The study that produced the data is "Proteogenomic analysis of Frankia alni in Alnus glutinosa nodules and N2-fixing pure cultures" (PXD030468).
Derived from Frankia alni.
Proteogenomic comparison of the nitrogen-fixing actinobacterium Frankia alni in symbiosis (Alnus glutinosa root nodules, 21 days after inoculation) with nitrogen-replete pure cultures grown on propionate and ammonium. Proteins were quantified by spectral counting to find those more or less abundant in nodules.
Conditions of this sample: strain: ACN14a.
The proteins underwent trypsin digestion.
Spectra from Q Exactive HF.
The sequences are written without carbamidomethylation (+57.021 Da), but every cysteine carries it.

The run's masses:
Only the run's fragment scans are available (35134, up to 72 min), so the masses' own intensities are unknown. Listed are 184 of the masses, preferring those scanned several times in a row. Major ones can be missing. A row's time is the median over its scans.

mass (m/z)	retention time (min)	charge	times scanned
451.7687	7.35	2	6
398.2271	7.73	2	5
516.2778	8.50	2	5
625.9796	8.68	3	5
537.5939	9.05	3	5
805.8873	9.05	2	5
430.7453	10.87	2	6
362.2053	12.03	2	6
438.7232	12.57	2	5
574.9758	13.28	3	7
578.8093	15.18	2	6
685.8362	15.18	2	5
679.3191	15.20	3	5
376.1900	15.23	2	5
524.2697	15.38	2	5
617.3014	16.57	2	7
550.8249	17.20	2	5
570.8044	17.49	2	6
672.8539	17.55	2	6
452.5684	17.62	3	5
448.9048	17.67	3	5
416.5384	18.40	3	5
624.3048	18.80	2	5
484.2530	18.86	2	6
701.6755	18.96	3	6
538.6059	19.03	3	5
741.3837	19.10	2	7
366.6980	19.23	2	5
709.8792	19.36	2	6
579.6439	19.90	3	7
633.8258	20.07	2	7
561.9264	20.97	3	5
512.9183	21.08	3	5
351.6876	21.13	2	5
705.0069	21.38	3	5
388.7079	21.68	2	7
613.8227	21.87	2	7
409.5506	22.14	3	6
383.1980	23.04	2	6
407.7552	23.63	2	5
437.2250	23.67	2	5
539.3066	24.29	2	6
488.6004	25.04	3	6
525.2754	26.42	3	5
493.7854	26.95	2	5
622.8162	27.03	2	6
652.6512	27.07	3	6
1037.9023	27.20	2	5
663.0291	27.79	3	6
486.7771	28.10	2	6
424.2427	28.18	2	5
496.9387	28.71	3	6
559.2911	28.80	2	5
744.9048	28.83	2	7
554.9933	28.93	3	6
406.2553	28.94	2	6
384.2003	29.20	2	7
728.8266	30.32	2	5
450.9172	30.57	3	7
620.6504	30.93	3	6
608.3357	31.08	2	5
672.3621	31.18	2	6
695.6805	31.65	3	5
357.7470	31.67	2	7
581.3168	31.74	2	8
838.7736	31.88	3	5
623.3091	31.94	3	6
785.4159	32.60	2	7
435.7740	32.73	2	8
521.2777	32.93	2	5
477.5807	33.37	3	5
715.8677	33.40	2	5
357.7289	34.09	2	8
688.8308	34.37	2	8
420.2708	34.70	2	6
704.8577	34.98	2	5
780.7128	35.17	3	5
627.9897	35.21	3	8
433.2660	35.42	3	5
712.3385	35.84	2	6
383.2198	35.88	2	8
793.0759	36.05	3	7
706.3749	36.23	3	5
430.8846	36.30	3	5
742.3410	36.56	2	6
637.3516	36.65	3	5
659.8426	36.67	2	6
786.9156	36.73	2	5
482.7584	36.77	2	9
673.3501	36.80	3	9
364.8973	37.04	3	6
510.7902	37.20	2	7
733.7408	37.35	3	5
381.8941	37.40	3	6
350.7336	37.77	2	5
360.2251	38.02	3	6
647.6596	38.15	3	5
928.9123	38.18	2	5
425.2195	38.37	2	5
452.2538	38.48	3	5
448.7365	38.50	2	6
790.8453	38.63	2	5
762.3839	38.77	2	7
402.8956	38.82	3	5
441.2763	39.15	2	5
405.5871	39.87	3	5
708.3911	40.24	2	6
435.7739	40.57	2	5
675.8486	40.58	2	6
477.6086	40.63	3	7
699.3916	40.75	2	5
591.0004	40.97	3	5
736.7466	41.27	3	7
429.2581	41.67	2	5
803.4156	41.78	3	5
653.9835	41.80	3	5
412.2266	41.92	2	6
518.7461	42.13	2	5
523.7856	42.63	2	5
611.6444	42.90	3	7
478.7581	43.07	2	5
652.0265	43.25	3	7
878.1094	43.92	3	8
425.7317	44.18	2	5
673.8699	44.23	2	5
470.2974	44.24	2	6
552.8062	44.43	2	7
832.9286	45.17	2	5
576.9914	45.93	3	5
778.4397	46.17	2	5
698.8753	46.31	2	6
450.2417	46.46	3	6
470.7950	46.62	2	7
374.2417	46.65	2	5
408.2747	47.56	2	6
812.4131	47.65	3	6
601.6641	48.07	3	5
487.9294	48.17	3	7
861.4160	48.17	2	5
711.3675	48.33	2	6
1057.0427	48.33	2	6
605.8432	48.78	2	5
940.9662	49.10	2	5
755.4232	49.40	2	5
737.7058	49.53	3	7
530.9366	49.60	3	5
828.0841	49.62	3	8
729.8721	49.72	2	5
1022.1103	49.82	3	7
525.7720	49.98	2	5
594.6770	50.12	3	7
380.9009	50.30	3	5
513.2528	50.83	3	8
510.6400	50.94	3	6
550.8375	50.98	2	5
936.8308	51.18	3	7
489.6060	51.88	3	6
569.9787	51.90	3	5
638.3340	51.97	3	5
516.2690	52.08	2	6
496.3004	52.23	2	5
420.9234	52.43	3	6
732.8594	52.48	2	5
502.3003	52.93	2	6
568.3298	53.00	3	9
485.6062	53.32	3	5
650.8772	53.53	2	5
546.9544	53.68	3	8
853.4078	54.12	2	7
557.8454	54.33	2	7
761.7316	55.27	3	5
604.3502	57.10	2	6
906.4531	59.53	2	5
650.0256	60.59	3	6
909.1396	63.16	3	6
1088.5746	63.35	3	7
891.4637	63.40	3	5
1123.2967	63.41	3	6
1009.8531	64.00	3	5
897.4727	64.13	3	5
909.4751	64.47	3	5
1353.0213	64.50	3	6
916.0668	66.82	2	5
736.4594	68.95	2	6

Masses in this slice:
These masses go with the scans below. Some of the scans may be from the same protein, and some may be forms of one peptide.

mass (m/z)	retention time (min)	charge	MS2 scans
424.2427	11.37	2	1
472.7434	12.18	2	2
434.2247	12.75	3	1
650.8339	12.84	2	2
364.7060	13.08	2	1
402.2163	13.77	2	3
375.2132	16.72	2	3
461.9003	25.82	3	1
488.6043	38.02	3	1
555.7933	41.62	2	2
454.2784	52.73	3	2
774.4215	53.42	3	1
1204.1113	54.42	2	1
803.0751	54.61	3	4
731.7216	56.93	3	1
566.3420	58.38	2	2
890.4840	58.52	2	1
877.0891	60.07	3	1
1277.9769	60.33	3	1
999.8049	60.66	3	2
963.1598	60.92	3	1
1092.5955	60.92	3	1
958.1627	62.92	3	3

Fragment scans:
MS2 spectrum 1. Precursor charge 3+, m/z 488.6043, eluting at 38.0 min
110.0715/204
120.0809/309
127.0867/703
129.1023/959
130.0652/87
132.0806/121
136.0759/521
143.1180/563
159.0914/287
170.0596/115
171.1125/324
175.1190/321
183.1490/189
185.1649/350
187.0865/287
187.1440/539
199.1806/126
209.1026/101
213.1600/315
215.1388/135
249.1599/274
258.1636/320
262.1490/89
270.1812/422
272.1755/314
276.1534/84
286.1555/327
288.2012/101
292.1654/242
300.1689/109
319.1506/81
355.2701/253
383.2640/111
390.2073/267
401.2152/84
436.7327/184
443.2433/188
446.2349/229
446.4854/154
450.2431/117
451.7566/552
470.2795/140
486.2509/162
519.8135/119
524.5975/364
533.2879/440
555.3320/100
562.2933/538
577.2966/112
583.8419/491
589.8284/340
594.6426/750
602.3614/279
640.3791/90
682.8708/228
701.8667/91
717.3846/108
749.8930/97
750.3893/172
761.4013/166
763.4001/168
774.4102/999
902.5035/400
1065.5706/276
Match: VWIYKGDIVQSR, confident, 99%
Source protein: Small ribosomal subunit protein uS3 (rpsC, Q0RRR5)
Assigned peaks:
| m/z | ion |
|---|---|
| 774.4102 | y7 |
| 451.7566 | y8++ |
| 562.2933 | b4 |
| 136.0759 | imm(Y) |
| 533.2879 | y9++ |
| 902.5035 | y8 |
| 589.8284 | y10++ |
| 286.1555 | b2 |
| 175.1190 | y1 |
| 258.1636 | a2 |
| 159.0914 | imm(W) |
| 602.3614 | y5 |
| 1065.5706 | y9 |
| 390.2073 | y3 |
| 682.8708 | y11++ |
| 443.2433 | y8-NH3++ |
| 717.3846 | y6 |
| 262.1490 | y2 |

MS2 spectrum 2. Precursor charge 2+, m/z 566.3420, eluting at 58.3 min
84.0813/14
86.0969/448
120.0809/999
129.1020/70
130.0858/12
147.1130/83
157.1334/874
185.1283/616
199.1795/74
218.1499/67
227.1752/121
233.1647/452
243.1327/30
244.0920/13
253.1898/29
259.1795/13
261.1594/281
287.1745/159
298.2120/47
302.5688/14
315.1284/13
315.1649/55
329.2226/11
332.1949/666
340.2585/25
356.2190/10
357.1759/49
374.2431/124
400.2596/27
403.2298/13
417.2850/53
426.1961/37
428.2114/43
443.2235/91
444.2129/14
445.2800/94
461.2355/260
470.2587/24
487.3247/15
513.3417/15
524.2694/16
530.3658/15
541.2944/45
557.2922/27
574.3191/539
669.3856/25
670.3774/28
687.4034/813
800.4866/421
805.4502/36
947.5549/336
Match: ALFLLLENAK, confident, 99%
Source protein: Trigger factor (tig, Q0RPH4)
Assigned peaks:
| m/z | ion |
|---|---|
| 120.0809 | imm(F) |
| 157.1334 | a2 |
| 687.4034 | y6 |
| 332.1949 | b3 |
| 185.1283 | b2 |
| 574.3191 | y5 |
| 233.1647 | int. LF-CO |
| 86.0969 | imm(L/I) |
| 800.4866 | b7 |
| 947.5549 | y8 |
| 261.1594 | int. LF |
| 461.2355 | y4 |
| 374.2431 | int. LFL |
| 227.1752 | int. LL |
| 445.2800 | b4 |
| 443.2235 | y4-H2O |
| 147.1130 | y1 |
| 199.1795 | int. LL-CO |
| 129.1020 | y1-H2O |
| 218.1499 | y2 |
| 315.1649 | y3-NH3 |
| 417.2850 | a4 |
| 357.1759 | int. LEN |
| 428.2114 | int. LENA |
| 243.1327 | int. LE |
| 670.3774 | y6-NH3 |
| 557.2922 | y5-NH3 |
| 340.2585 | int. LLL |
| 470.2587 | int. LLEN |
| 487.3247 | int. LFLL |
| 444.2129 | y4-NH3 |
| 84.0813 | imm(K-NH3) |
| 315.1284 | int. ENA |
| 244.0920 | int. EN |
| 130.0858 | y1-NH3 |
| 356.2190 | int. LLE |

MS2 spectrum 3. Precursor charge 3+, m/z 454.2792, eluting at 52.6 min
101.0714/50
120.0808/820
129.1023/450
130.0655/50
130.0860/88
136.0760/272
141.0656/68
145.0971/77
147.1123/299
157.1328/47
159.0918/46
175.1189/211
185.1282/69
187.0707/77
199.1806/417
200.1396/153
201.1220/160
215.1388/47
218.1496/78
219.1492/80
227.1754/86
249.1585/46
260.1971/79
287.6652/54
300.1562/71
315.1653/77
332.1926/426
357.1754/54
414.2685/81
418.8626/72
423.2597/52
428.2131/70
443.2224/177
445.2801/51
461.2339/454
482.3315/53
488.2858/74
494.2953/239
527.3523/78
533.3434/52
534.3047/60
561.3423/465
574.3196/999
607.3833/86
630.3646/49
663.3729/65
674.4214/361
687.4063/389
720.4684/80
Compared with scan 2, the neutral mass is about 229.15 Da heavier. Recurring here: that scan's y1, y2, y4, y5 and y6. Moved by the same mass: scan 2's b2 to 414.2685 (b4 here), b3 to 561.3423 (b5 here), b4 to 674.4214 (b6 here).
Match: TKALFLLLENAK, confident, 99%
Source protein: Trigger factor (tig, Q0RPH4)
Assigned peaks:
| m/z | ion |
|---|---|
| 574.3196 | y5 |
| 120.0808 | imm(F) |
| 561.3423 | b5 |
| 461.2339 | y4 |
| 129.1023 | y1-H2O |
| 332.1926 | y3 |
| 199.1806 | int. LL-CO |
| 687.4063 | y6 |
| 674.4214 | b6 |
| 147.1123 | y1 |
| 443.2224 | y4-H2O |
| 201.1220 | y2-NH3 |
| 200.1396 | y2-H2O |
| 130.0860 | y1-NH3 |
| 227.1754 | int. LL |
| 414.2685 | b4 |
| 218.1496 | y2 |
| 315.1653 | y3-NH3 |
| 428.2131 | int. LENA |
| 185.1282 | int. AL |
| 287.6652 | y5++ |
| 357.1754 | int. LEN |
| 533.3434 | a5 |
| 445.2801 | int. ALFL |
| 157.1328 | int. AL-CO |
Probably mixed in: ADLIAYLK, 2+, precursor 453.77. Ions: b2 187.0707, y2 260.1971, b3 300.1562, y3 423.2597, y4 494.2953, y5 607.3833, y6 720.4684

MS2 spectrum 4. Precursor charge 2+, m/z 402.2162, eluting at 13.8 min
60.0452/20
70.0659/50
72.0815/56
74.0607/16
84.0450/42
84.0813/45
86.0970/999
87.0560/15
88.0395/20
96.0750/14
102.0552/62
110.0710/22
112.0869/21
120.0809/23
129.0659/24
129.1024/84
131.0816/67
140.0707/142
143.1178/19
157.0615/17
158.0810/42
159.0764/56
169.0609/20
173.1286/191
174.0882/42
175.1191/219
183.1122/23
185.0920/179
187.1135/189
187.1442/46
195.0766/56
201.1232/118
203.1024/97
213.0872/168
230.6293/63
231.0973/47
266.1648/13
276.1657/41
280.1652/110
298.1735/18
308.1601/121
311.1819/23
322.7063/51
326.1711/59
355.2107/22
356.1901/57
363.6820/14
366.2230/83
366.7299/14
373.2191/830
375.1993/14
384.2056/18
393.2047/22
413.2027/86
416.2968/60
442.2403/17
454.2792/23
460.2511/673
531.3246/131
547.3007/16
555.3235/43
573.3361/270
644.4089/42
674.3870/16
Match: ETLSPTR, confident, 99%
Source protein: Trigger factor (tig, Q0RPH4)
Assigned peaks:
| m/z | ion |
|---|---|
| 86.0970 | imm(L/I) |
| 373.2191 | y3 |
| 460.2511 | y4 |
| 573.3361 | y5 |
| 175.1191 | y1 |
| 173.1286 | int. LS-CO |
| 185.0920 | int. SP |
| 213.0872 | b2-H2O |
| 201.1232 | int. LS |
| 280.1652 | int. LSP-H2O |
| 203.1024 | a2 |
| 413.2027 | b4-H2O |
| 230.6293 | y4++ |
| 102.0552 | a1 |
| 326.1711 | b3-H2O |
| 356.1901 | y3-NH3 |
| 70.0659 | imm(P) |
| 231.0973 | b2 |
| 555.3235 | y5-H2O |
| 84.0450 | imm(E-H2O) |
| 276.1657 | y2 |
| 183.1122 | int. LS-H2O |
| 355.2107 | y3-H2O |
| 112.0869 | imm(R-NH3) |
| 60.0452 | imm(S) |
| 298.1735 | int. LSP |
| 442.2403 | y4-H2O |
| 74.0607 | imm(T) |
| 674.3870 | y6 |

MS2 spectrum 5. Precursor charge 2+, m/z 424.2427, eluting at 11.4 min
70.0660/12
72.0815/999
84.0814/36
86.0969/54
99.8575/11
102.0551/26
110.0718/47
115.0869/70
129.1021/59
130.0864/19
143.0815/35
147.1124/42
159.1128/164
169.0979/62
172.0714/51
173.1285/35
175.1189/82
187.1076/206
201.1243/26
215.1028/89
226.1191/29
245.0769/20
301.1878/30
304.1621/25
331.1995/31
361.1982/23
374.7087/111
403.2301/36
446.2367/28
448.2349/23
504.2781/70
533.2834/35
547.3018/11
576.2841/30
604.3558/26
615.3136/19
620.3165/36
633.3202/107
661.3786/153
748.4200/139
Match: VSGFRPGK, confident, 99%
Source protein: Trigger factor (tig, Q0RPH4)
Assigned peaks:
| m/z | ion |
|---|---|
| 72.0815 | imm(V) |
| 187.1076 | b2 |
| 159.1128 | a2 |
| 661.3786 | y6 |
| 748.4200 | y7 |
| 374.7087 | y7++ |
| 169.0979 | b2-H2O |
| 129.1021 | y1-H2O |
| 147.1124 | y1 |
| 84.0814 | imm(K-NH3) |
| 301.1878 | y3 |
| 226.1191 | b3-H2O |
| 604.3558 | y5 |
| 361.1982 | int. GFR |
| 130.0864 | y1-NH3 |
| 70.0660 | imm(P) |
| 547.3018 | b5 |

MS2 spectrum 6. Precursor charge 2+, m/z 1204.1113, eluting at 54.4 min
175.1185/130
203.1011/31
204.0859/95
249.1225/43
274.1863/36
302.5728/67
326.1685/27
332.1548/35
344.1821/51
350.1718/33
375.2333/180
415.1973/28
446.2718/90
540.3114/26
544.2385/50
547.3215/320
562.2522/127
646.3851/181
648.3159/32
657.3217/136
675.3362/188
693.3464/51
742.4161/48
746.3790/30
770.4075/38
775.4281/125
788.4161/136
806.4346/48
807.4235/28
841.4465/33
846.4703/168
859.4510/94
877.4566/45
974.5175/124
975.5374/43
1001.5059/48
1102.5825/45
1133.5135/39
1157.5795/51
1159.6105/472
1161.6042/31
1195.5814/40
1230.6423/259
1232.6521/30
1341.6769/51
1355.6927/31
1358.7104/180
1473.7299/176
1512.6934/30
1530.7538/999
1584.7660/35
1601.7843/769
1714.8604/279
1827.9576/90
Match: TFTTELLAGDQAGQQAEVTATVR, confident, 99%
Source protein: Trigger factor (tig, Q0RPH4)
Assigned peaks:
| m/z | ion |
|---|---|
| 1530.7538 | y15 |
| 1601.7843 | y16 |
| 1159.6105 | y11 |
| 547.3215 | y5 |
| 1714.8604 | y17 |
| 1230.6423 | y12 |
| 675.3362 | b6-H2O |
| 646.3851 | y6 |
| 375.2333 | y3 |
| 1358.7104 | y13 |
| 1473.7299 | y14 |
| 846.4703 | y8 |
| 788.4161 | b7-H2O |
| 175.1185 | y1 |
| 562.2522 | b5-H2O |
| 775.4281 | y7 |
| 974.5175 | y9 |
| 859.4510 | b8-H2O |
| 446.2718 | y4 |
| 1827.9576 | y18 |
| 344.1821 | int. TEL |
| 1341.6769 | y13-NH3 |
| 693.3464 | b6 |
| 806.4346 | b7 |
| 877.4566 | b8 |
| 1102.5825 | y10 |
| 249.1225 | b2 |
| 1195.5814 | prec-NH3++ |
| 274.1863 | y2 |
| 332.1548 | b3-H2O |
| 1584.7660 | y16-NH3 |
| 350.1718 | b3 |
| 203.1011 | int. TT |
| 326.1685 | int. TEL-H2O |

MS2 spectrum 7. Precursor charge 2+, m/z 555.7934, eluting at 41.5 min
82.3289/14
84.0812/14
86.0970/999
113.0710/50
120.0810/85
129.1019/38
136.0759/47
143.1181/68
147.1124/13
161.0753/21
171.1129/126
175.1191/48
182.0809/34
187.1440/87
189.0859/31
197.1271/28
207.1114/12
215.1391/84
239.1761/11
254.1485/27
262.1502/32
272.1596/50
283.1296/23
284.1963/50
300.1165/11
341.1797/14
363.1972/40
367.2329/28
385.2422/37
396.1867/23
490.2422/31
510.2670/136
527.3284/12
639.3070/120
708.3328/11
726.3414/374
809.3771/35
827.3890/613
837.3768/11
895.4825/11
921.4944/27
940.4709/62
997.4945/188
Match: LGITSEFTSR, confident, 99%
Source protein: Small ribosomal subunit protein uS3 (rpsC, Q0RRR5)
Assigned peaks:
| m/z | ion |
|---|---|
| 86.0970 | imm(L/I) |
| 827.3890 | y7 |
| 726.3414 | y6 |
| 997.4945 | y9 |
| 510.2670 | y4 |
| 171.1129 | b2 |
| 639.3070 | y5 |
| 187.1440 | int. IT-CO |
| 120.0810 | imm(F) |
| 215.1391 | int. IT |
| 143.1181 | a2 |
| 940.4709 | y8 |
| 272.1596 | int. GIT |
| 284.1963 | b3 |
| 175.1191 | y1 |
| 363.1972 | y3 |
| 385.2422 | b4 |
| 809.3771 | y7-H2O |
| 262.1502 | y2 |
| 189.0859 | int. TS |
| 490.2422 | y9-H2O++ |
| 197.1271 | int. IT-H2O |
| 367.2329 | b4-H2O |
| 254.1485 | int. GIT-H2O |
| 708.3328 | y6-H2O |

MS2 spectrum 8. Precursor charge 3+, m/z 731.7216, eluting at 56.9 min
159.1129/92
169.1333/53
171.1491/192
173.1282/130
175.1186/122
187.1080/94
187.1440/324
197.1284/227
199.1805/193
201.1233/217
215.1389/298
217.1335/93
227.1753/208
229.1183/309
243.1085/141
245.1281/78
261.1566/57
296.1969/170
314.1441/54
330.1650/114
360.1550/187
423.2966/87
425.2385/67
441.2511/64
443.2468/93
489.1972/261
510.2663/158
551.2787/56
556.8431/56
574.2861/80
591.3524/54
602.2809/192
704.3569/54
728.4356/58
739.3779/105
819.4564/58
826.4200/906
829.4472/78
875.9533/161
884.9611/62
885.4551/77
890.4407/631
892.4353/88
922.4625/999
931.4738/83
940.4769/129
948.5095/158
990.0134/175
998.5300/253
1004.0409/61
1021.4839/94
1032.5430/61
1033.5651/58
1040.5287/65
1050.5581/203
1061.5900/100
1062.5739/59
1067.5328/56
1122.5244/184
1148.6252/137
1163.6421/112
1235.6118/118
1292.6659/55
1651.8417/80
Match: LTVEVPFDELKPSLDATYR, confident, 99%
Source protein: Trigger factor (tig, Q0RPH4)
Assigned peaks:
| m/z | ion |
|---|---|
| 922.4625 | y8 |
| 826.4200 | y14++ |
| 187.1440 | a2 |
| 229.1183 | int. VE |
| 215.1389 | b2 |
| 489.1972 | int. PFDE |
| 197.1284 | b2-H2O |
| 201.1233 | int. TV |
| 1050.5581 | y9 |
| 602.2809 | int. PFDEL |
| 360.1550 | int. PFD |
| 990.0134 | y17++ |
| 296.1969 | b3-H2O |
| 875.9533 | y15++ |
| 510.2663 | y4 |
| 173.1282 | int. TV-CO |
| 940.4769 | y16++ |
| 175.1186 | y1 |
| 330.1650 | int. TVE |
| 1163.6421 | y10 |
| 443.2468 | b4 |
| 217.1335 | int. PF-CO |
| 931.4738 | y16-H2O++ |
| 1651.8417 | y14 |
| 245.1281 | int. PF |
| 425.2385 | b4-H2O |
| 1040.5287 | y18++ |
| 1032.5430 | y9-H2O |
| 704.3569 | y12++ |

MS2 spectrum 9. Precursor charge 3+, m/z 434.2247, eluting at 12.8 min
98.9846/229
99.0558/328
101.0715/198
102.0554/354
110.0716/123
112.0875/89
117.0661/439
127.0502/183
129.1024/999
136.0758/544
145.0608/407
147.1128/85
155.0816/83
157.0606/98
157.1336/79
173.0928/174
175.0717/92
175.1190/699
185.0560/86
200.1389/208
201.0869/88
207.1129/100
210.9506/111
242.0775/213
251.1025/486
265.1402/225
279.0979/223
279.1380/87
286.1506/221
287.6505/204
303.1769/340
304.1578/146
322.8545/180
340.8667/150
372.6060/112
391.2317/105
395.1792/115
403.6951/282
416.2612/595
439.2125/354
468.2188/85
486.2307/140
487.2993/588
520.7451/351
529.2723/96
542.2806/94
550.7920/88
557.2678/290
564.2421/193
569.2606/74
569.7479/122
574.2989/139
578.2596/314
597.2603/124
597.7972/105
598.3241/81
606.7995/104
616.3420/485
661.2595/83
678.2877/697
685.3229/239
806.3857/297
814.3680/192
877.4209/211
Match: AEREAQEALQR, confident, 99%
Source protein: Small ribosomal subunit protein uS3 (rpsC, Q0RRR5)
Assigned peaks:
| m/z | ion |
|---|---|
| 175.1190 | y1 |
| 416.2612 | y3 |
| 487.2993 | y4 |
| 616.3420 | y5 |
| 102.0554 | imm(E) |
| 303.1769 | y2 |
| 557.2678 | b5 |
| 685.3229 | b6 |
| 286.1506 | y2-NH3 |
| 101.0715 | imm(Q) |
| 814.3680 | b7 |
| 173.0928 | a2 |
| 486.2307 | b4 |
| 606.7995 | y10-NH3++ |
| 529.2723 | a5 |
| 542.2806 | y9-NH3++ |
| 112.0875 | imm(R-NH3) |
| 550.7920 | y9++ |
| 201.0869 | b2 |
| 279.1380 | b5++ |
| 468.2188 | b4-H2O |

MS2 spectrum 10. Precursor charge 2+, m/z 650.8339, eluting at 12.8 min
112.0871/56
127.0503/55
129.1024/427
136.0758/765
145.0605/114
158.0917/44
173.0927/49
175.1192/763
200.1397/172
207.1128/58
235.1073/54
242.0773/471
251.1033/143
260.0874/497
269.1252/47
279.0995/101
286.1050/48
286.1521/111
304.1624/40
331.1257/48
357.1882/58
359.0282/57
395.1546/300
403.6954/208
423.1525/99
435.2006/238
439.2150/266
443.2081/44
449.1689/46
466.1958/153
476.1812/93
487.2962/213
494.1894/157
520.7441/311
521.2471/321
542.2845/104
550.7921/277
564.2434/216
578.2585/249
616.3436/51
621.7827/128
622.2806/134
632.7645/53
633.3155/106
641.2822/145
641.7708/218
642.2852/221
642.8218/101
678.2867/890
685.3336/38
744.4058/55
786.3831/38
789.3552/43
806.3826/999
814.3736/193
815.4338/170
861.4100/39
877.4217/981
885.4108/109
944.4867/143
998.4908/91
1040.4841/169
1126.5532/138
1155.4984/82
The same neutral mass as scan 9, in a different charge state and at about the same time. Shared peaks include scan 9's b6, b7, y1, y4, y5 and y9++.
Match: AEREAQEALQR, confident, 99%
Source protein: Small ribosomal subunit protein uS3 (rpsC, Q0RRR5)
Assigned peaks:
| m/z | ion |
|---|---|
| 175.1192 | y1 |
| 550.7921 | y9++ |
| 487.2962 | y4 |
| 814.3736 | b7 |
| 815.4338 | y7 |
| 944.4867 | y8 |
| 1126.5532 | b10 |
| 286.1521 | y2-NH3 |
| 885.4108 | b8 |
| 542.2845 | y9-NH3++ |
| 998.4908 | b9 |
| 357.1882 | b3 |
| 112.0871 | imm(R-NH3) |
| 744.4058 | y6 |
| 616.3436 | y5 |
| 173.0927 | a2 |
| 158.0917 | y1-NH3 |
| 443.2081 | b8++ |
| 685.3336 | b6 |

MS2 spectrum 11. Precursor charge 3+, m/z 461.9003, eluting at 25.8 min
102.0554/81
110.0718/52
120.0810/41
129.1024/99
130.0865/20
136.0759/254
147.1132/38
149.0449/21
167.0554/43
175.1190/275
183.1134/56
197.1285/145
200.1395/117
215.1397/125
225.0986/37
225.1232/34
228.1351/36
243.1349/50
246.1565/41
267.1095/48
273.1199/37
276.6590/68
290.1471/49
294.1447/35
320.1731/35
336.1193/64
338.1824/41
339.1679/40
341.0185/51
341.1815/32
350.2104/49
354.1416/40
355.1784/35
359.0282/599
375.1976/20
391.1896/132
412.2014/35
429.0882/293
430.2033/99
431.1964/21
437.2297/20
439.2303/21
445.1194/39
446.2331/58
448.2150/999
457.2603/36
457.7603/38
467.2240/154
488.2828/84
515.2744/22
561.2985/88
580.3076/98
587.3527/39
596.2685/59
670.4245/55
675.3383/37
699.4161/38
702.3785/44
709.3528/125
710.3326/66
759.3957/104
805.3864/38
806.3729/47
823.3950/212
Match: LSHELENIGTDR, confident, 99%
Source protein: Trigger factor (tig, Q0RPH4)
Assigned peaks:
| m/z | ion |
|---|---|
| 448.2150 | y4 |
| 175.1190 | y1 |
| 823.3950 | b7 |
| 467.2240 | b4 |
| 391.1896 | y3 |
| 215.1397 | int. EL-CO |
| 709.3528 | b6 |
| 200.1395 | int. NI-CO |
| 430.2033 | y4-H2O |
| 580.3076 | b5 |
| 561.2985 | y5 |
| 102.0554 | imm(E) |
| 183.1134 | b2-H2O |
| 110.0718 | imm(H) |
| 243.1349 | int. EL |
| 290.1471 | y2 |
| 267.1095 | int. HE |
| 806.3729 | b7-NH3 |
| 338.1824 | b3 |
| 354.1416 | int. SHE |
| 805.3864 | b7-H2O |
| 225.0986 | int. SH |
| 675.3383 | y6 |
| 273.1199 | y2-NH3 |
| 228.1351 | int. NI |
| 320.1731 | b3-H2O |
| 412.2014 | b7++ |
| 355.1784 | b6++ |
| 225.1232 | int. EL-H2O |
| 439.2303 | a4 |

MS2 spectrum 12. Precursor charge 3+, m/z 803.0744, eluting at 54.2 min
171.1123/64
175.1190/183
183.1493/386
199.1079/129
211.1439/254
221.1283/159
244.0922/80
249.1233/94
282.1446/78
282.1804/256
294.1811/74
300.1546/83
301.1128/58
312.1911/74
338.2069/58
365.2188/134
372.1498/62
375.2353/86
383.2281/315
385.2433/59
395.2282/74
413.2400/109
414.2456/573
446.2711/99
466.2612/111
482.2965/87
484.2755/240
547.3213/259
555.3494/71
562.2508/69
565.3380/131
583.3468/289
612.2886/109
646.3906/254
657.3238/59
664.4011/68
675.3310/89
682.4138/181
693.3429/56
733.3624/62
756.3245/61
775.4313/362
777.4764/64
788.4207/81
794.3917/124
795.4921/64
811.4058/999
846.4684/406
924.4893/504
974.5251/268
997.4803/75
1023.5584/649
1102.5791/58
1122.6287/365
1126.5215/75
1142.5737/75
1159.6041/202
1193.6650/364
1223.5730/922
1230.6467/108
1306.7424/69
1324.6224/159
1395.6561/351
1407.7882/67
Same neutral mass as scan 6, in a different charge state and at about the same time. The peaks in common include that scan's y5, y6, y7, y8, y9, y10, y11 and y12.
Match: TFTTELLAGDQAGQQAEVTATVR, confident, 99%
Source protein: Trigger factor (tig, Q0RPH4)
Assigned peaks:
| m/z | ion |
|---|---|
| 846.4684 | y8 |
| 775.4313 | y7 |
| 974.5251 | y9 |
| 547.3213 | y5 |
| 646.3906 | y6 |
| 1159.6041 | y11 |
| 175.1190 | y1 |
| 221.1283 | a2 |
| 1230.6467 | y12 |
| 446.2711 | y4 |
| 249.1233 | b2 |
| 675.3310 | b6-H2O |
| 375.2353 | y3 |
| 300.1546 | int. AEV |
| 788.4207 | b7-H2O |
| 244.0922 | int. AGD |
| 282.1446 | int. AEV-H2O |
| 1142.5737 | y11-NH3 |
| 562.2508 | b5-H2O |
| 372.1498 | int. AGDQ |
| 1102.5791 | y10 |
| 301.1128 | int. GDQ |
| 693.3429 | b6 |
Probably mixed in: PIATPETYAQMLDR, 2+, precursor 803.40. Ions: b2 211.1439, b3 282.1804, b4 383.2281, y6 733.3624, y8 997.4803, y9 1126.5215, y10 1223.5730, y11 1324.6224, y12 1395.6561

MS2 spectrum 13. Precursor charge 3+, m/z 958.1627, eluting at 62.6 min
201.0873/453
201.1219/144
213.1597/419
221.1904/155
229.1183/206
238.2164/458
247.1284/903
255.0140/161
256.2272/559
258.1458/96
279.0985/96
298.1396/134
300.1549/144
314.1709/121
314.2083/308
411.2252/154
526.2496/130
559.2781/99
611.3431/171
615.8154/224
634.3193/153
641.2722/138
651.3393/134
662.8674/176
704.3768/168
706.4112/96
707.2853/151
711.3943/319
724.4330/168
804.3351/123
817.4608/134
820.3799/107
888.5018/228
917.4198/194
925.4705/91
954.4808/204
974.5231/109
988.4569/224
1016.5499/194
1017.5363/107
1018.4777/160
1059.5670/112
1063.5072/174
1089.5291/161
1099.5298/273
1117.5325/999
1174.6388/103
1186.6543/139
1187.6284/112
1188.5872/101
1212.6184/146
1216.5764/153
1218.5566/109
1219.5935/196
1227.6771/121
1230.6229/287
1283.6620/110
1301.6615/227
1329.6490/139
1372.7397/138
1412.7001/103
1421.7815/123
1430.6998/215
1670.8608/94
Match: SGLQPDVYAQQLAQGEGLQALMADVLR as its M+1 isotope, probable, 85%; another sequence or form, unlikely, 15%
Source protein: Trigger factor (tig, Q0RPH4)
Assigned peaks:
| m/z | ion |
|---|---|
| 888.5018 | y8 |
| 1016.5499 | y9 |
| 704.3768 | y6 |
| 1186.6543 | y11 |
| 1372.7397 | y13 |
| 817.4608 | y7 |
| 258.1458 | b3 |

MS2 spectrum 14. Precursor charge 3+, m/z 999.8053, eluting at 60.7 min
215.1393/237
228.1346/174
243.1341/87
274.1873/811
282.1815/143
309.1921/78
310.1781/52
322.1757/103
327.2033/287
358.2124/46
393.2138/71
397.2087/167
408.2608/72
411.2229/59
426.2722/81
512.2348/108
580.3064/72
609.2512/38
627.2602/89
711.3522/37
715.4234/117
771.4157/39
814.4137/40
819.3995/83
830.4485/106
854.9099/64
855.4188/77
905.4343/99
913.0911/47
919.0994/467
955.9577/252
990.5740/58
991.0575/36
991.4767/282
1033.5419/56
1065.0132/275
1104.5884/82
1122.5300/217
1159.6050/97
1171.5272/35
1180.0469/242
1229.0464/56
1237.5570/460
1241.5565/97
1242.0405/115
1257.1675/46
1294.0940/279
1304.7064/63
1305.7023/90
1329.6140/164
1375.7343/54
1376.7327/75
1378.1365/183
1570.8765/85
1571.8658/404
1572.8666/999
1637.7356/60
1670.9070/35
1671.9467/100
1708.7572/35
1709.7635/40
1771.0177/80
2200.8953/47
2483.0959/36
Match: ELPALDDDFATTASEFDTLDDLRGDVR, confident, 99%
Source protein: Trigger factor (tig, Q0RPH4)
Assigned peaks:
| m/z | ion |
|---|---|
| 274.1873 | y2 |
| 919.0994 | y25+++ |
| 1237.5570 | y22++ |
| 991.4767 | y18++ |
| 1294.0940 | y23++ |
| 1065.0132 | y19++ |
| 955.9577 | y17++ |
| 1180.0469 | y21++ |
| 215.1393 | a2 |
| 1122.5300 | y20++ |
| 1378.1365 | y25++ |
| 397.2087 | int. PALD |
| 1329.6140 | y24++ |
| 282.1815 | int. LPA |
| 715.4234 | y6 |
| 512.2348 | int. PALDD |
| 830.4485 | y7 |
| 322.1757 | b3-H2O |
| 905.4343 | y16++ |
| 1159.6050 | y10 |
| 627.2602 | int. PALDDD |
| 243.1341 | b2 |
| 819.3995 | y14++ |
| 855.4188 | y15++ iso1 |
| 580.3064 | y10++ |
| 393.2138 | b4-H2O |
| 854.9099 | y15++ |
| 411.2229 | b4 |
| 1229.0464 | y22-NH3++ |
| 358.2124 | y6++ |
| 711.3522 | y12++ |
| 1171.5272 | y21-NH3++ |

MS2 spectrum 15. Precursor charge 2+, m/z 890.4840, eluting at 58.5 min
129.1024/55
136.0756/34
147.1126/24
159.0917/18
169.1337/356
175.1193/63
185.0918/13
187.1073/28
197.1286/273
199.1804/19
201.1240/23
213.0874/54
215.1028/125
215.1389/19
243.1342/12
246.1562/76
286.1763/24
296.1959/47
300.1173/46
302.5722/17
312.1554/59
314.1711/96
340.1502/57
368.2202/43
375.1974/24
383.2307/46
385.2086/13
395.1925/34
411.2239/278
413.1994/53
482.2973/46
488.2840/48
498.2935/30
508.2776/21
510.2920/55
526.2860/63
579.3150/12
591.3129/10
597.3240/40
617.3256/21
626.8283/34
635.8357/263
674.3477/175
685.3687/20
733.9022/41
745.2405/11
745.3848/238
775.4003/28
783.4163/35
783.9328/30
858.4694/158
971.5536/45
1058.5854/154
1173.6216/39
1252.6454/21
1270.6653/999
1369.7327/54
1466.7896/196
Match: VDVPVPDSLLAGEIEAR, probable, 90%
Source protein: Trigger factor (tig, Q0RPH4)
Assigned peaks:
| m/z | ion |
|---|---|
| 1270.6653 | y12 |
| 169.1337 | int. VP-CO |
| 411.2239 | b4 |
| 197.1286 | int. VP |
| 635.8357 | y12++ |
| 745.3848 | y7 |
| 1466.7896 | y14 |
| 674.3477 | y6 |
| 858.4694 | y8 |
| 1058.5854 | y10 |
| 215.1028 | b2 |
| 314.1711 | b3 |
| 246.1562 | y2 |
| 526.2860 | int. PDSLL |
| 175.1193 | y1 |
| 312.1554 | int. DVP |
| 510.2920 | b5 |
| 213.0874 | int. PD |
| 1369.7327 | y13 |
| 488.2840 | y4 |
| 296.1959 | int. VPV |
| 383.2307 | a4 |
| 300.1173 | int. PDS |
| 482.2973 | a5 |
| 971.5536 | y9 |
| 733.9022 | y14++ |
| 597.3240 | int. PDSLLA |
| 1173.6216 | y11 |
| 626.8283 | y12-H2O++ |
| 187.1073 | a2 |
| 286.1763 | a3 |
| 375.1974 | y3 |
| 201.1240 | int. SL |
| 617.3256 | y5 |
| 1252.6454 | y12-H2O |
| 685.3687 | y13++ |
| 215.1389 | int. EI-CO |
| 185.0918 | int. PD-CO |
| 243.1342 | int. EI |

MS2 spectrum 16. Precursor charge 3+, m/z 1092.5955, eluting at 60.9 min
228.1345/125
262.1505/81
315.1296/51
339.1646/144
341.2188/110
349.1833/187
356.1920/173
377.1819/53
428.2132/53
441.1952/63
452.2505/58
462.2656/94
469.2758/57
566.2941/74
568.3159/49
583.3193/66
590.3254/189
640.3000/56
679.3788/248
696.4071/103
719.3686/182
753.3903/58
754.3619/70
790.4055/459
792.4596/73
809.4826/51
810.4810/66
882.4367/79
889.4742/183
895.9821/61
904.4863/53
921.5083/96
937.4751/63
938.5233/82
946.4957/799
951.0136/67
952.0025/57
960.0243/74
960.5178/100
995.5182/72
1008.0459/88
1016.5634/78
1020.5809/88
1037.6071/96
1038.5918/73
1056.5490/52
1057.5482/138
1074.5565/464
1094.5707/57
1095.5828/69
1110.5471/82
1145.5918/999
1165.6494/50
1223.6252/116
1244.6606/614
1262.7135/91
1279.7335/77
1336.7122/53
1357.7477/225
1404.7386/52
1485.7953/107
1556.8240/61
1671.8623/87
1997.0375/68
Match: QVQLNILEVKNPEVDAQLVAQGVAEQLSSR, confident, 99%
Source protein: Small ribosomal subunit protein uS3 (rpsC, Q0RRR5)
Assigned peaks:
| m/z | ion |
|---|---|
| 1145.5918 | y11 |
| 946.4957 | y9 |
| 1244.6606 | y12 |
| 1074.5565 | y10 |
| 790.4055 | y7 |
| 679.3788 | y13++ |
| 1357.7477 | y13 |
| 590.3254 | y5 |
| 349.1833 | y3 |
| 889.4742 | y8 |
| 719.3686 | y6 |
| 356.1920 | b3 |
| 339.1646 | b3-NH3 |
| 228.1345 | b2 |
| 341.2188 | int. VQL |
| 1485.7953 | y14 |
| 696.4071 | b6 |
| 960.5178 | b17++ iso1 |
| 921.5083 | b8-NH3 |
| 1037.6071 | b9 |
| 462.2656 | y4 |
| 1262.7135 | b11-NH3 |
| 1008.0459 | b18-NH3++ |
| 1020.5809 | b9-NH3 |
| 1671.8623 | y16 |
| 938.5233 | b8 |
| 262.1505 | y2 |
| 1016.5634 | b18++ |
| 1279.7335 | b11 |
| 960.0243 | b17++ |
| 566.2941 | b5-NH3 |
| 792.4596 | b7-NH3 |
| 1997.0375 | y19 |
| 951.0136 | b17-H2O++ |
| 583.3193 | b5 |
| 441.1952 | int. PEVD |
| 895.9821 | b16++ |
| 1556.8240 | y15 |
| 452.2505 | b4-NH3 |
| 469.2758 | b4 |
| 428.2132 | int. DAQL |
| 1056.5490 | y10-H2O |
| 809.4826 | b7 |
| 315.1296 | int. DAQ |
| 1165.6494 | b21++ |

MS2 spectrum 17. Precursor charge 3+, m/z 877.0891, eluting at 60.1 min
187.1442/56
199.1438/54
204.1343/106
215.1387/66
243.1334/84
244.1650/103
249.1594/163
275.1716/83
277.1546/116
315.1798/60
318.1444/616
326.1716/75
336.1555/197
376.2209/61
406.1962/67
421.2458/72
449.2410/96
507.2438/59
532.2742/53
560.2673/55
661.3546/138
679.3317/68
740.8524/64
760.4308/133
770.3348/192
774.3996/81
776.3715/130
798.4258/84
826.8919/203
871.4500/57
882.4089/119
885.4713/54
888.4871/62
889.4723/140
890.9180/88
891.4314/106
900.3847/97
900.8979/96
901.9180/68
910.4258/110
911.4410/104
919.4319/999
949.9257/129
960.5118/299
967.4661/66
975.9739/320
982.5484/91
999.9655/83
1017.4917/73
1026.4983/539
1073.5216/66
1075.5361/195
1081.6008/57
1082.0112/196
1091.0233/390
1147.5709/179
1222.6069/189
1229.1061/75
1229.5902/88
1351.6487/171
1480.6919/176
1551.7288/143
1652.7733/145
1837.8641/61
Match: ATYLETLGQTAEEFDAEVRETAGK, confident, 99%
Source protein: Trigger factor (tig, Q0RPH4)
Assigned peaks:
| m/z | ion |
|---|---|
| 919.4319 | y17++ |
| 318.1444 | b3-H2O |
| 1026.4983 | y19++ |
| 1091.0233 | y20++ |
| 975.9739 | y18++ |
| 960.5118 | y9 |
| 826.8919 | y15++ |
| 336.1555 | b3 |
| 1082.0112 | y20-H2O++ |
| 1075.5361 | y10 |
| 1222.6069 | y11 |
| 1147.5709 | y21++ |
| 1480.6919 | y13 |
| 1351.6487 | y12 |
| 249.1594 | int. YL-CO |
| 1652.7733 | y15 |
| 1551.7288 | y14 |
| 889.4723 | y8 |
| 661.3546 | y6 |
| 760.4308 | y7 |
| 776.3715 | y14++ |
| 882.4089 | y16-NH3++ |
| 277.1546 | int. YL |
| 910.4258 | y17-H2O++ |
| 204.1343 | y2 |
| 449.2410 | b4 |
| 890.9180 | y16++ |
| 243.1334 | int. LE |
| 275.1716 | y3 |
| 774.3996 | b7-H2O |
| 1229.1061 | y22++ |
| 1017.4917 | y19-H2O++ |
| 421.2458 | a4 |
| 679.3317 | b6 |
| 406.1962 | int. YLE |
| 215.1387 | int. TL |
| 967.4661 | y18-NH3++ |
| 740.8524 | y13++ |
| 1837.8641 | y17 |
| 376.2209 | y4 |
| 507.2438 | int. TYLE |
| 187.1442 | int. TL-CO |
| 560.2673 | b5-H2O |

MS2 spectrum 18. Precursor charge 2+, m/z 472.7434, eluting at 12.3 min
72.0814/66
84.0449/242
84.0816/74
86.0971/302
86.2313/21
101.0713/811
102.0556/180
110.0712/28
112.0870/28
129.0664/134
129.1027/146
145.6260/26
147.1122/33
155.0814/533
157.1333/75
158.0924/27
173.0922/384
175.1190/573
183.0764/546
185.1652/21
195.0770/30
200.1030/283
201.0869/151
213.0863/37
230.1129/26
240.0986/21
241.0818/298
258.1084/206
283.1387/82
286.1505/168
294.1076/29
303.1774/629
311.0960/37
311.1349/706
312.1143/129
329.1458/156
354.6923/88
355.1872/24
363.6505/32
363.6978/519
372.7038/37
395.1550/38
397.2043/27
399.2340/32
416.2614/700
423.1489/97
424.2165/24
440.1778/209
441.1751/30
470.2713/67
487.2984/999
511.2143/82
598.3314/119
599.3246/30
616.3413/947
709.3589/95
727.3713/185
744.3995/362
Relative to scan 9, the neutral mass is about 356.18 Da lighter. Shared peaks include scan 9's y1, y2, y3, y4 and y5. Shifted by that mass, divided by the ion's charge: scan 9's b5 to 201.0869 (b2 here), b6 to 329.1458 (b3 here), y9++ to 372.7038 (y6++ here).
Match: EAQEALQR, confident, 99%
Source protein: Small ribosomal subunit protein uS3 (rpsC, Q0RRR5)
Assigned peaks:
| m/z | ion |
|---|---|
| 487.2984 | y4 |
| 616.3413 | y5 |
| 101.0713 | imm(Q) |
| 311.1349 | b3-H2O |
| 416.2614 | y3 |
| 303.1774 | y2 |
| 175.1190 | y1 |
| 183.0764 | b2-H2O |
| 363.6978 | y6-H2O++ |
| 173.0922 | a2 |
| 744.3995 | y6 |
| 86.0971 | imm(L/I) |
| 200.1030 | int. AQ |
| 84.0449 | imm(E-H2O) |
| 440.1778 | b4-H2O |
| 258.1084 | int. QE |
| 727.3713 | y6-NH3 |
| 102.0556 | a1 |
| 286.1505 | y2-NH3 |
| 329.1458 | b3 |
| 201.0869 | b2 |
| 598.3314 | y5-H2O |
| 511.2143 | b5-H2O |
| 470.2713 | y4-NH3 |
| 372.7038 | y6++ |
| 399.2340 | y3-NH3 |
| 112.0870 | imm(R-NH3) |
| 158.0924 | y1-NH3 |
| 230.1129 | int. QE-CO |
| 240.0986 | int. QE-H2O |

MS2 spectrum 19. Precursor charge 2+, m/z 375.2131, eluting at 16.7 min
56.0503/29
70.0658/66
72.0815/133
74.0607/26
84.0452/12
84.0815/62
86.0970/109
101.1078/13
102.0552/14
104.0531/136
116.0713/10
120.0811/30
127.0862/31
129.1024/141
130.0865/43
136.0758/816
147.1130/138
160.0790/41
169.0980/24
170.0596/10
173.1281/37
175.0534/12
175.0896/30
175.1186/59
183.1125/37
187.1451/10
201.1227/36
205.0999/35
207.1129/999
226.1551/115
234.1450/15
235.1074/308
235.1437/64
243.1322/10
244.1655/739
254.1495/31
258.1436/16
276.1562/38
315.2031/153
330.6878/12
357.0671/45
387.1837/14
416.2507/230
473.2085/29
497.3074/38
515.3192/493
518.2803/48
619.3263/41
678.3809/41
Match: unknown

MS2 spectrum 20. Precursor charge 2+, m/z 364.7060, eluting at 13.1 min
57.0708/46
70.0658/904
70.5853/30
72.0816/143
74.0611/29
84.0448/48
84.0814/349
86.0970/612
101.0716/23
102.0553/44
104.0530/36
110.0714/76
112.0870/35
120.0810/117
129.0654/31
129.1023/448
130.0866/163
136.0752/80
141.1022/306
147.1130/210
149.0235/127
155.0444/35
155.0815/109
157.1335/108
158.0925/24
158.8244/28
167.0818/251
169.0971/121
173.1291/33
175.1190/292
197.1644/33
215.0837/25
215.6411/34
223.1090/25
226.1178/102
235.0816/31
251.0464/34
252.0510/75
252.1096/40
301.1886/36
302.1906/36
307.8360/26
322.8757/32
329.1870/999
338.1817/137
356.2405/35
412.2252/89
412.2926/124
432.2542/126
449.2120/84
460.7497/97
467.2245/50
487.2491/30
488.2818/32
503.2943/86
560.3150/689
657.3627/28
Match: APGAGSLR, probable, 95%
Source protein: nitric oxide dioxygenase (hmpA, Q0RFT4)
Assigned peaks:
| m/z | ion |
|---|---|
| 329.1870 | y7++ |
| 70.0658 | imm(P) |
| 560.3150 | y6 |
| 86.0970 | imm(L/I) |
| 141.1022 | a2 |
| 175.1190 | y1 |
| 432.2542 | y4 |
| 169.0971 | b2 |
| 155.0815 | int. PG |
| 226.1178 | b3 |
| 503.2943 | y5 |
| 112.0870 | imm(R-NH3) |
| 129.0654 | int. GA |
| 657.3627 | y7 |
| 158.0925 | y1-NH3 |
| 101.0716 | int. GA-CO |

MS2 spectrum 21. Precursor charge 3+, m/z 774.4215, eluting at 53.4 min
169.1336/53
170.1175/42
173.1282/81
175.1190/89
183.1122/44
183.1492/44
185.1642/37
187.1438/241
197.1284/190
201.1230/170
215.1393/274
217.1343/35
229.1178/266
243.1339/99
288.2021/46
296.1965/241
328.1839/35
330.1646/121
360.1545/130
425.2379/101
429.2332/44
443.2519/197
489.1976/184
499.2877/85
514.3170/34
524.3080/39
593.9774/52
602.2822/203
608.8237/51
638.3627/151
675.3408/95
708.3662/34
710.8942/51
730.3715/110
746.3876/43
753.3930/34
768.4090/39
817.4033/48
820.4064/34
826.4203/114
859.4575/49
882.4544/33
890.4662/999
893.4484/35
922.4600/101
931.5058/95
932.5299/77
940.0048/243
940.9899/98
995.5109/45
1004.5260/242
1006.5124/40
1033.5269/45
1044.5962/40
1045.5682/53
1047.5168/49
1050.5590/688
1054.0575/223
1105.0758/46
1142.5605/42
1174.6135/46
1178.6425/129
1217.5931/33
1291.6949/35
Relative to scan 8, the neutral mass is about 128.10 Da heavier. Recurring here: that scan's b2 and b4. Shifted by that mass, divided by the ion's charge: scan 8's y4 to 638.3627 (y5 here), y8 to 1050.5590 (y9 here), y9 to 1178.6425 (y10 here), y12++ to 768.4090 (y13++ here), y14++ to 890.4662 (y15++ here).
Match: LTVEVPFDELKPSLDATYRK, confident, 99%
Source protein: Trigger factor (tig, Q0RPH4)
Assigned peaks:
| m/z | ion |
|---|---|
| 890.4662 | y15++ |
| 1050.5590 | y9 |
| 215.1393 | b2 |
| 229.1178 | int. VE |
| 940.0048 | y16++ |
| 1004.5260 | y17++ |
| 296.1965 | b3-H2O |
| 187.1438 | a2 |
| 1054.0575 | y18++ |
| 602.2822 | int. PFDEL |
| 443.2519 | b4 |
| 197.1284 | b2-H2O |
| 489.1976 | int. PFDE |
| 201.1230 | int. TV |
| 638.3627 | y5 |
| 360.1545 | int. PFD |
| 1178.6425 | y10 |
| 330.1646 | int. TVE |
| 425.2379 | b4-H2O |
| 243.1339 | int. EL |
| 173.1282 | int. TV-CO |
| 710.8942 | y12++ |
| 995.5109 | y17-H2O++ |
| 1033.5269 | y9-NH3 |
| 429.2332 | int. TVEV |
| 183.1122 | int. TV-H2O |
| 768.4090 | y13++ |
| 524.3080 | b5-H2O |
| 753.3930 | y6 |

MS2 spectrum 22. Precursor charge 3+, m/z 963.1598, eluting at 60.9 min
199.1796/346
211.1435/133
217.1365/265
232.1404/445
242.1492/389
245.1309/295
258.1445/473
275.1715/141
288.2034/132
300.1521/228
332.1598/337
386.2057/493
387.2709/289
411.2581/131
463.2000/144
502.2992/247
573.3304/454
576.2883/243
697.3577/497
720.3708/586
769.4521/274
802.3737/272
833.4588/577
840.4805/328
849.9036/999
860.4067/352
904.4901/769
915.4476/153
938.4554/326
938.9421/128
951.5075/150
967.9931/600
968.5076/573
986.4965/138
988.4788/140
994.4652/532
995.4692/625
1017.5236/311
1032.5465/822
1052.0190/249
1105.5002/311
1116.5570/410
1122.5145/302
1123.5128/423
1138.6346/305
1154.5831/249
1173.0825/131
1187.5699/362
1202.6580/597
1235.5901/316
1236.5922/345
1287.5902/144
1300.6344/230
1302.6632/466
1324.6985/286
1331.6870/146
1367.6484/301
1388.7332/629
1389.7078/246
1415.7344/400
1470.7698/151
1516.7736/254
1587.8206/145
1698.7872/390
Match: SGLQPDVYAQQLAQGEGLQALM[Oxidation]ADVLR, confident, 99%
Source protein: Trigger factor (tig, Q0RPH4)
Assigned peaks:
| m/z | ion |
|---|---|
| 1032.5465 | y9 |
| 904.4901 | y8 |
| 1388.7332 | y13 |
| 1202.6580 | y11 |
| 720.3708 | y6 |
| 833.4588 | y7 |
| 697.3577 | b7 |
| 386.2057 | b4 |
| 258.1445 | b3 |
| 573.3304 | y5 |
| 1187.5699 | b11 |
| 860.4067 | b8 |
| 387.2709 | y3 |
| 769.4521 | y7-CH4SO |
| 1516.7736 | y14 |
| 502.2992 | y4 |
| 1300.6344 | b12 |
| 1331.6870 | y12 |
| 1587.8206 | y15 |
| 288.2034 | y2 |

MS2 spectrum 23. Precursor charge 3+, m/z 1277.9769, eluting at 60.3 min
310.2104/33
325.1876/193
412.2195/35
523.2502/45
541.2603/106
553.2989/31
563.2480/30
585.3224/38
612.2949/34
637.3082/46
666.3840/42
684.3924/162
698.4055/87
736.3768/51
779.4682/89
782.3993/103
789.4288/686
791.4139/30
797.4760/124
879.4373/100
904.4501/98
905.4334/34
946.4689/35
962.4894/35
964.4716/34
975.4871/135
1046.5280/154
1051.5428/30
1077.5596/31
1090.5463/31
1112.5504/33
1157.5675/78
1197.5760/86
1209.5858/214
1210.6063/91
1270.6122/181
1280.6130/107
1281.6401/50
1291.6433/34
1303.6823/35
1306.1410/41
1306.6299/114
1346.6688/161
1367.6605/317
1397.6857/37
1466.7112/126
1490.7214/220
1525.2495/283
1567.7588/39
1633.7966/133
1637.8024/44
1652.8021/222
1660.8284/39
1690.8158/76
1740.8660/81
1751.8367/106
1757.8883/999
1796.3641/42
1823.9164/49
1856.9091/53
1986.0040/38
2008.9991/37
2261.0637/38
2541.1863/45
Match: VAAPLNSEPVELAPEPAHADAVWVSAYAADPFAIDAR as its M+1 isotope, likely, 75%; VAAPLN[Deamidated]SEPVELAPEPAHADAVWVSAYAADPFAIDAR, unlikely, 10%
Source protein: Uncharacterized protein (FRAAL6597, Q0RBG6)
Assigned peaks for the first candidate:
| m/z | ion |
|---|---|
| 789.4288 | y7 |
| 1367.6605 | y13 |
| 1525.2495 | y29++ |
| 1652.8021 | y15 |
| 1209.5858 | y11 |
| 325.1876 | int. PLN |
| 1270.6122 | y24++ |
| 1046.5280 | y10 |
| 975.4871 | y9 |
| 1466.7112 | y14 |
| 1280.6130 | y12 |
| 541.2603 | int. PLNSE |
| 782.3993 | b8 |
| 904.4501 | y8 |
| 1157.5675 | y22++ |
| 1306.1410 | y25++ |
| 2008.9991 | b20 |
| 412.2195 | int. PLNS |
| 1090.5463 | b11-NH3 |

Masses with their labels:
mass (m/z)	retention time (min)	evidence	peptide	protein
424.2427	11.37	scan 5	VSGFRPGK	tig
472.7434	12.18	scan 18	EAQEALQR	rpsC
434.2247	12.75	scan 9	AEREAQEALQR	rpsC
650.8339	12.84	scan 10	AEREAQEALQR	rpsC
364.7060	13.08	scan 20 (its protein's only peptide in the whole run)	APGAGSLR	hmpA (rests on one peptide)
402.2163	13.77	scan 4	ETLSPTR	tig
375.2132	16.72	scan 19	unlabelled	-
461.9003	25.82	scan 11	LSHELENIGTDR	tig
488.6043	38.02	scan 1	VWIYKGDIVQSR	rpsC
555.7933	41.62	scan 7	LGITSEFTSR	rpsC
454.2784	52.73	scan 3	TKALFLLLENAK	tig
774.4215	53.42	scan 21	LTVEVPFDELKPSLDATYRK	tig
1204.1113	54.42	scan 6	TFTTELLAGDQAGQQAEVTATVR	tig
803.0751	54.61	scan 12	TFTTELLAGDQAGQQAEVTATVR	tig
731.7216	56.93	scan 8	LTVEVPFDELKPSLDATYR	tig
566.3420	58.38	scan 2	ALFLLLENAK	tig
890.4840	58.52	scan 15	VDVPVPDSLLAGEIEAR	tig
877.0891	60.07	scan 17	ATYLETLGQTAEEFDAEVRETAGK	tig
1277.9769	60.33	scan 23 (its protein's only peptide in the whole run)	VAAPLNSEPVELAPEPAHADAVWVSAYAADPFAIDAR as its M+1 isotope (uncertain)	Uncharacterized protein (Q0RBG6) (rests on one peptide)
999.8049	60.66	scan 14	ELPALDDDFATTASEFDTLDDLRGDVR	tig
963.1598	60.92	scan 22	SGLQPDVYAQQLAQGEGLQALM[Oxidation]ADVLR	tig
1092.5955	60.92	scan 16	QVQLNILEVKNPEVDAQLVAQGVAEQLSSR	rpsC
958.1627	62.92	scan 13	SGLQPDVYAQQLAQGEGLQALMADVLR as its M+1 isotope	tig

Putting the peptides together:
- Scans 1, 7, 9, 10, 16 and 18: 5 peptides of Small ribosomal subunit protein uS3 (rpsC, Q0RRR5). These scans cover residues 12-21, 97-126 and 199-221 of its 350 residues.
- Scans 2, 3, 4, 5, 6, 8, 11, 12, 13, 14, 15, 17, 21 and 22: 12 peptides of Trigger factor (tig, Q0RPH4). These scans cover residues 6-12, 15-34, 41-48, 213-235, 241-267, 294-310, 314-349 and 384-422 of its 493 residues.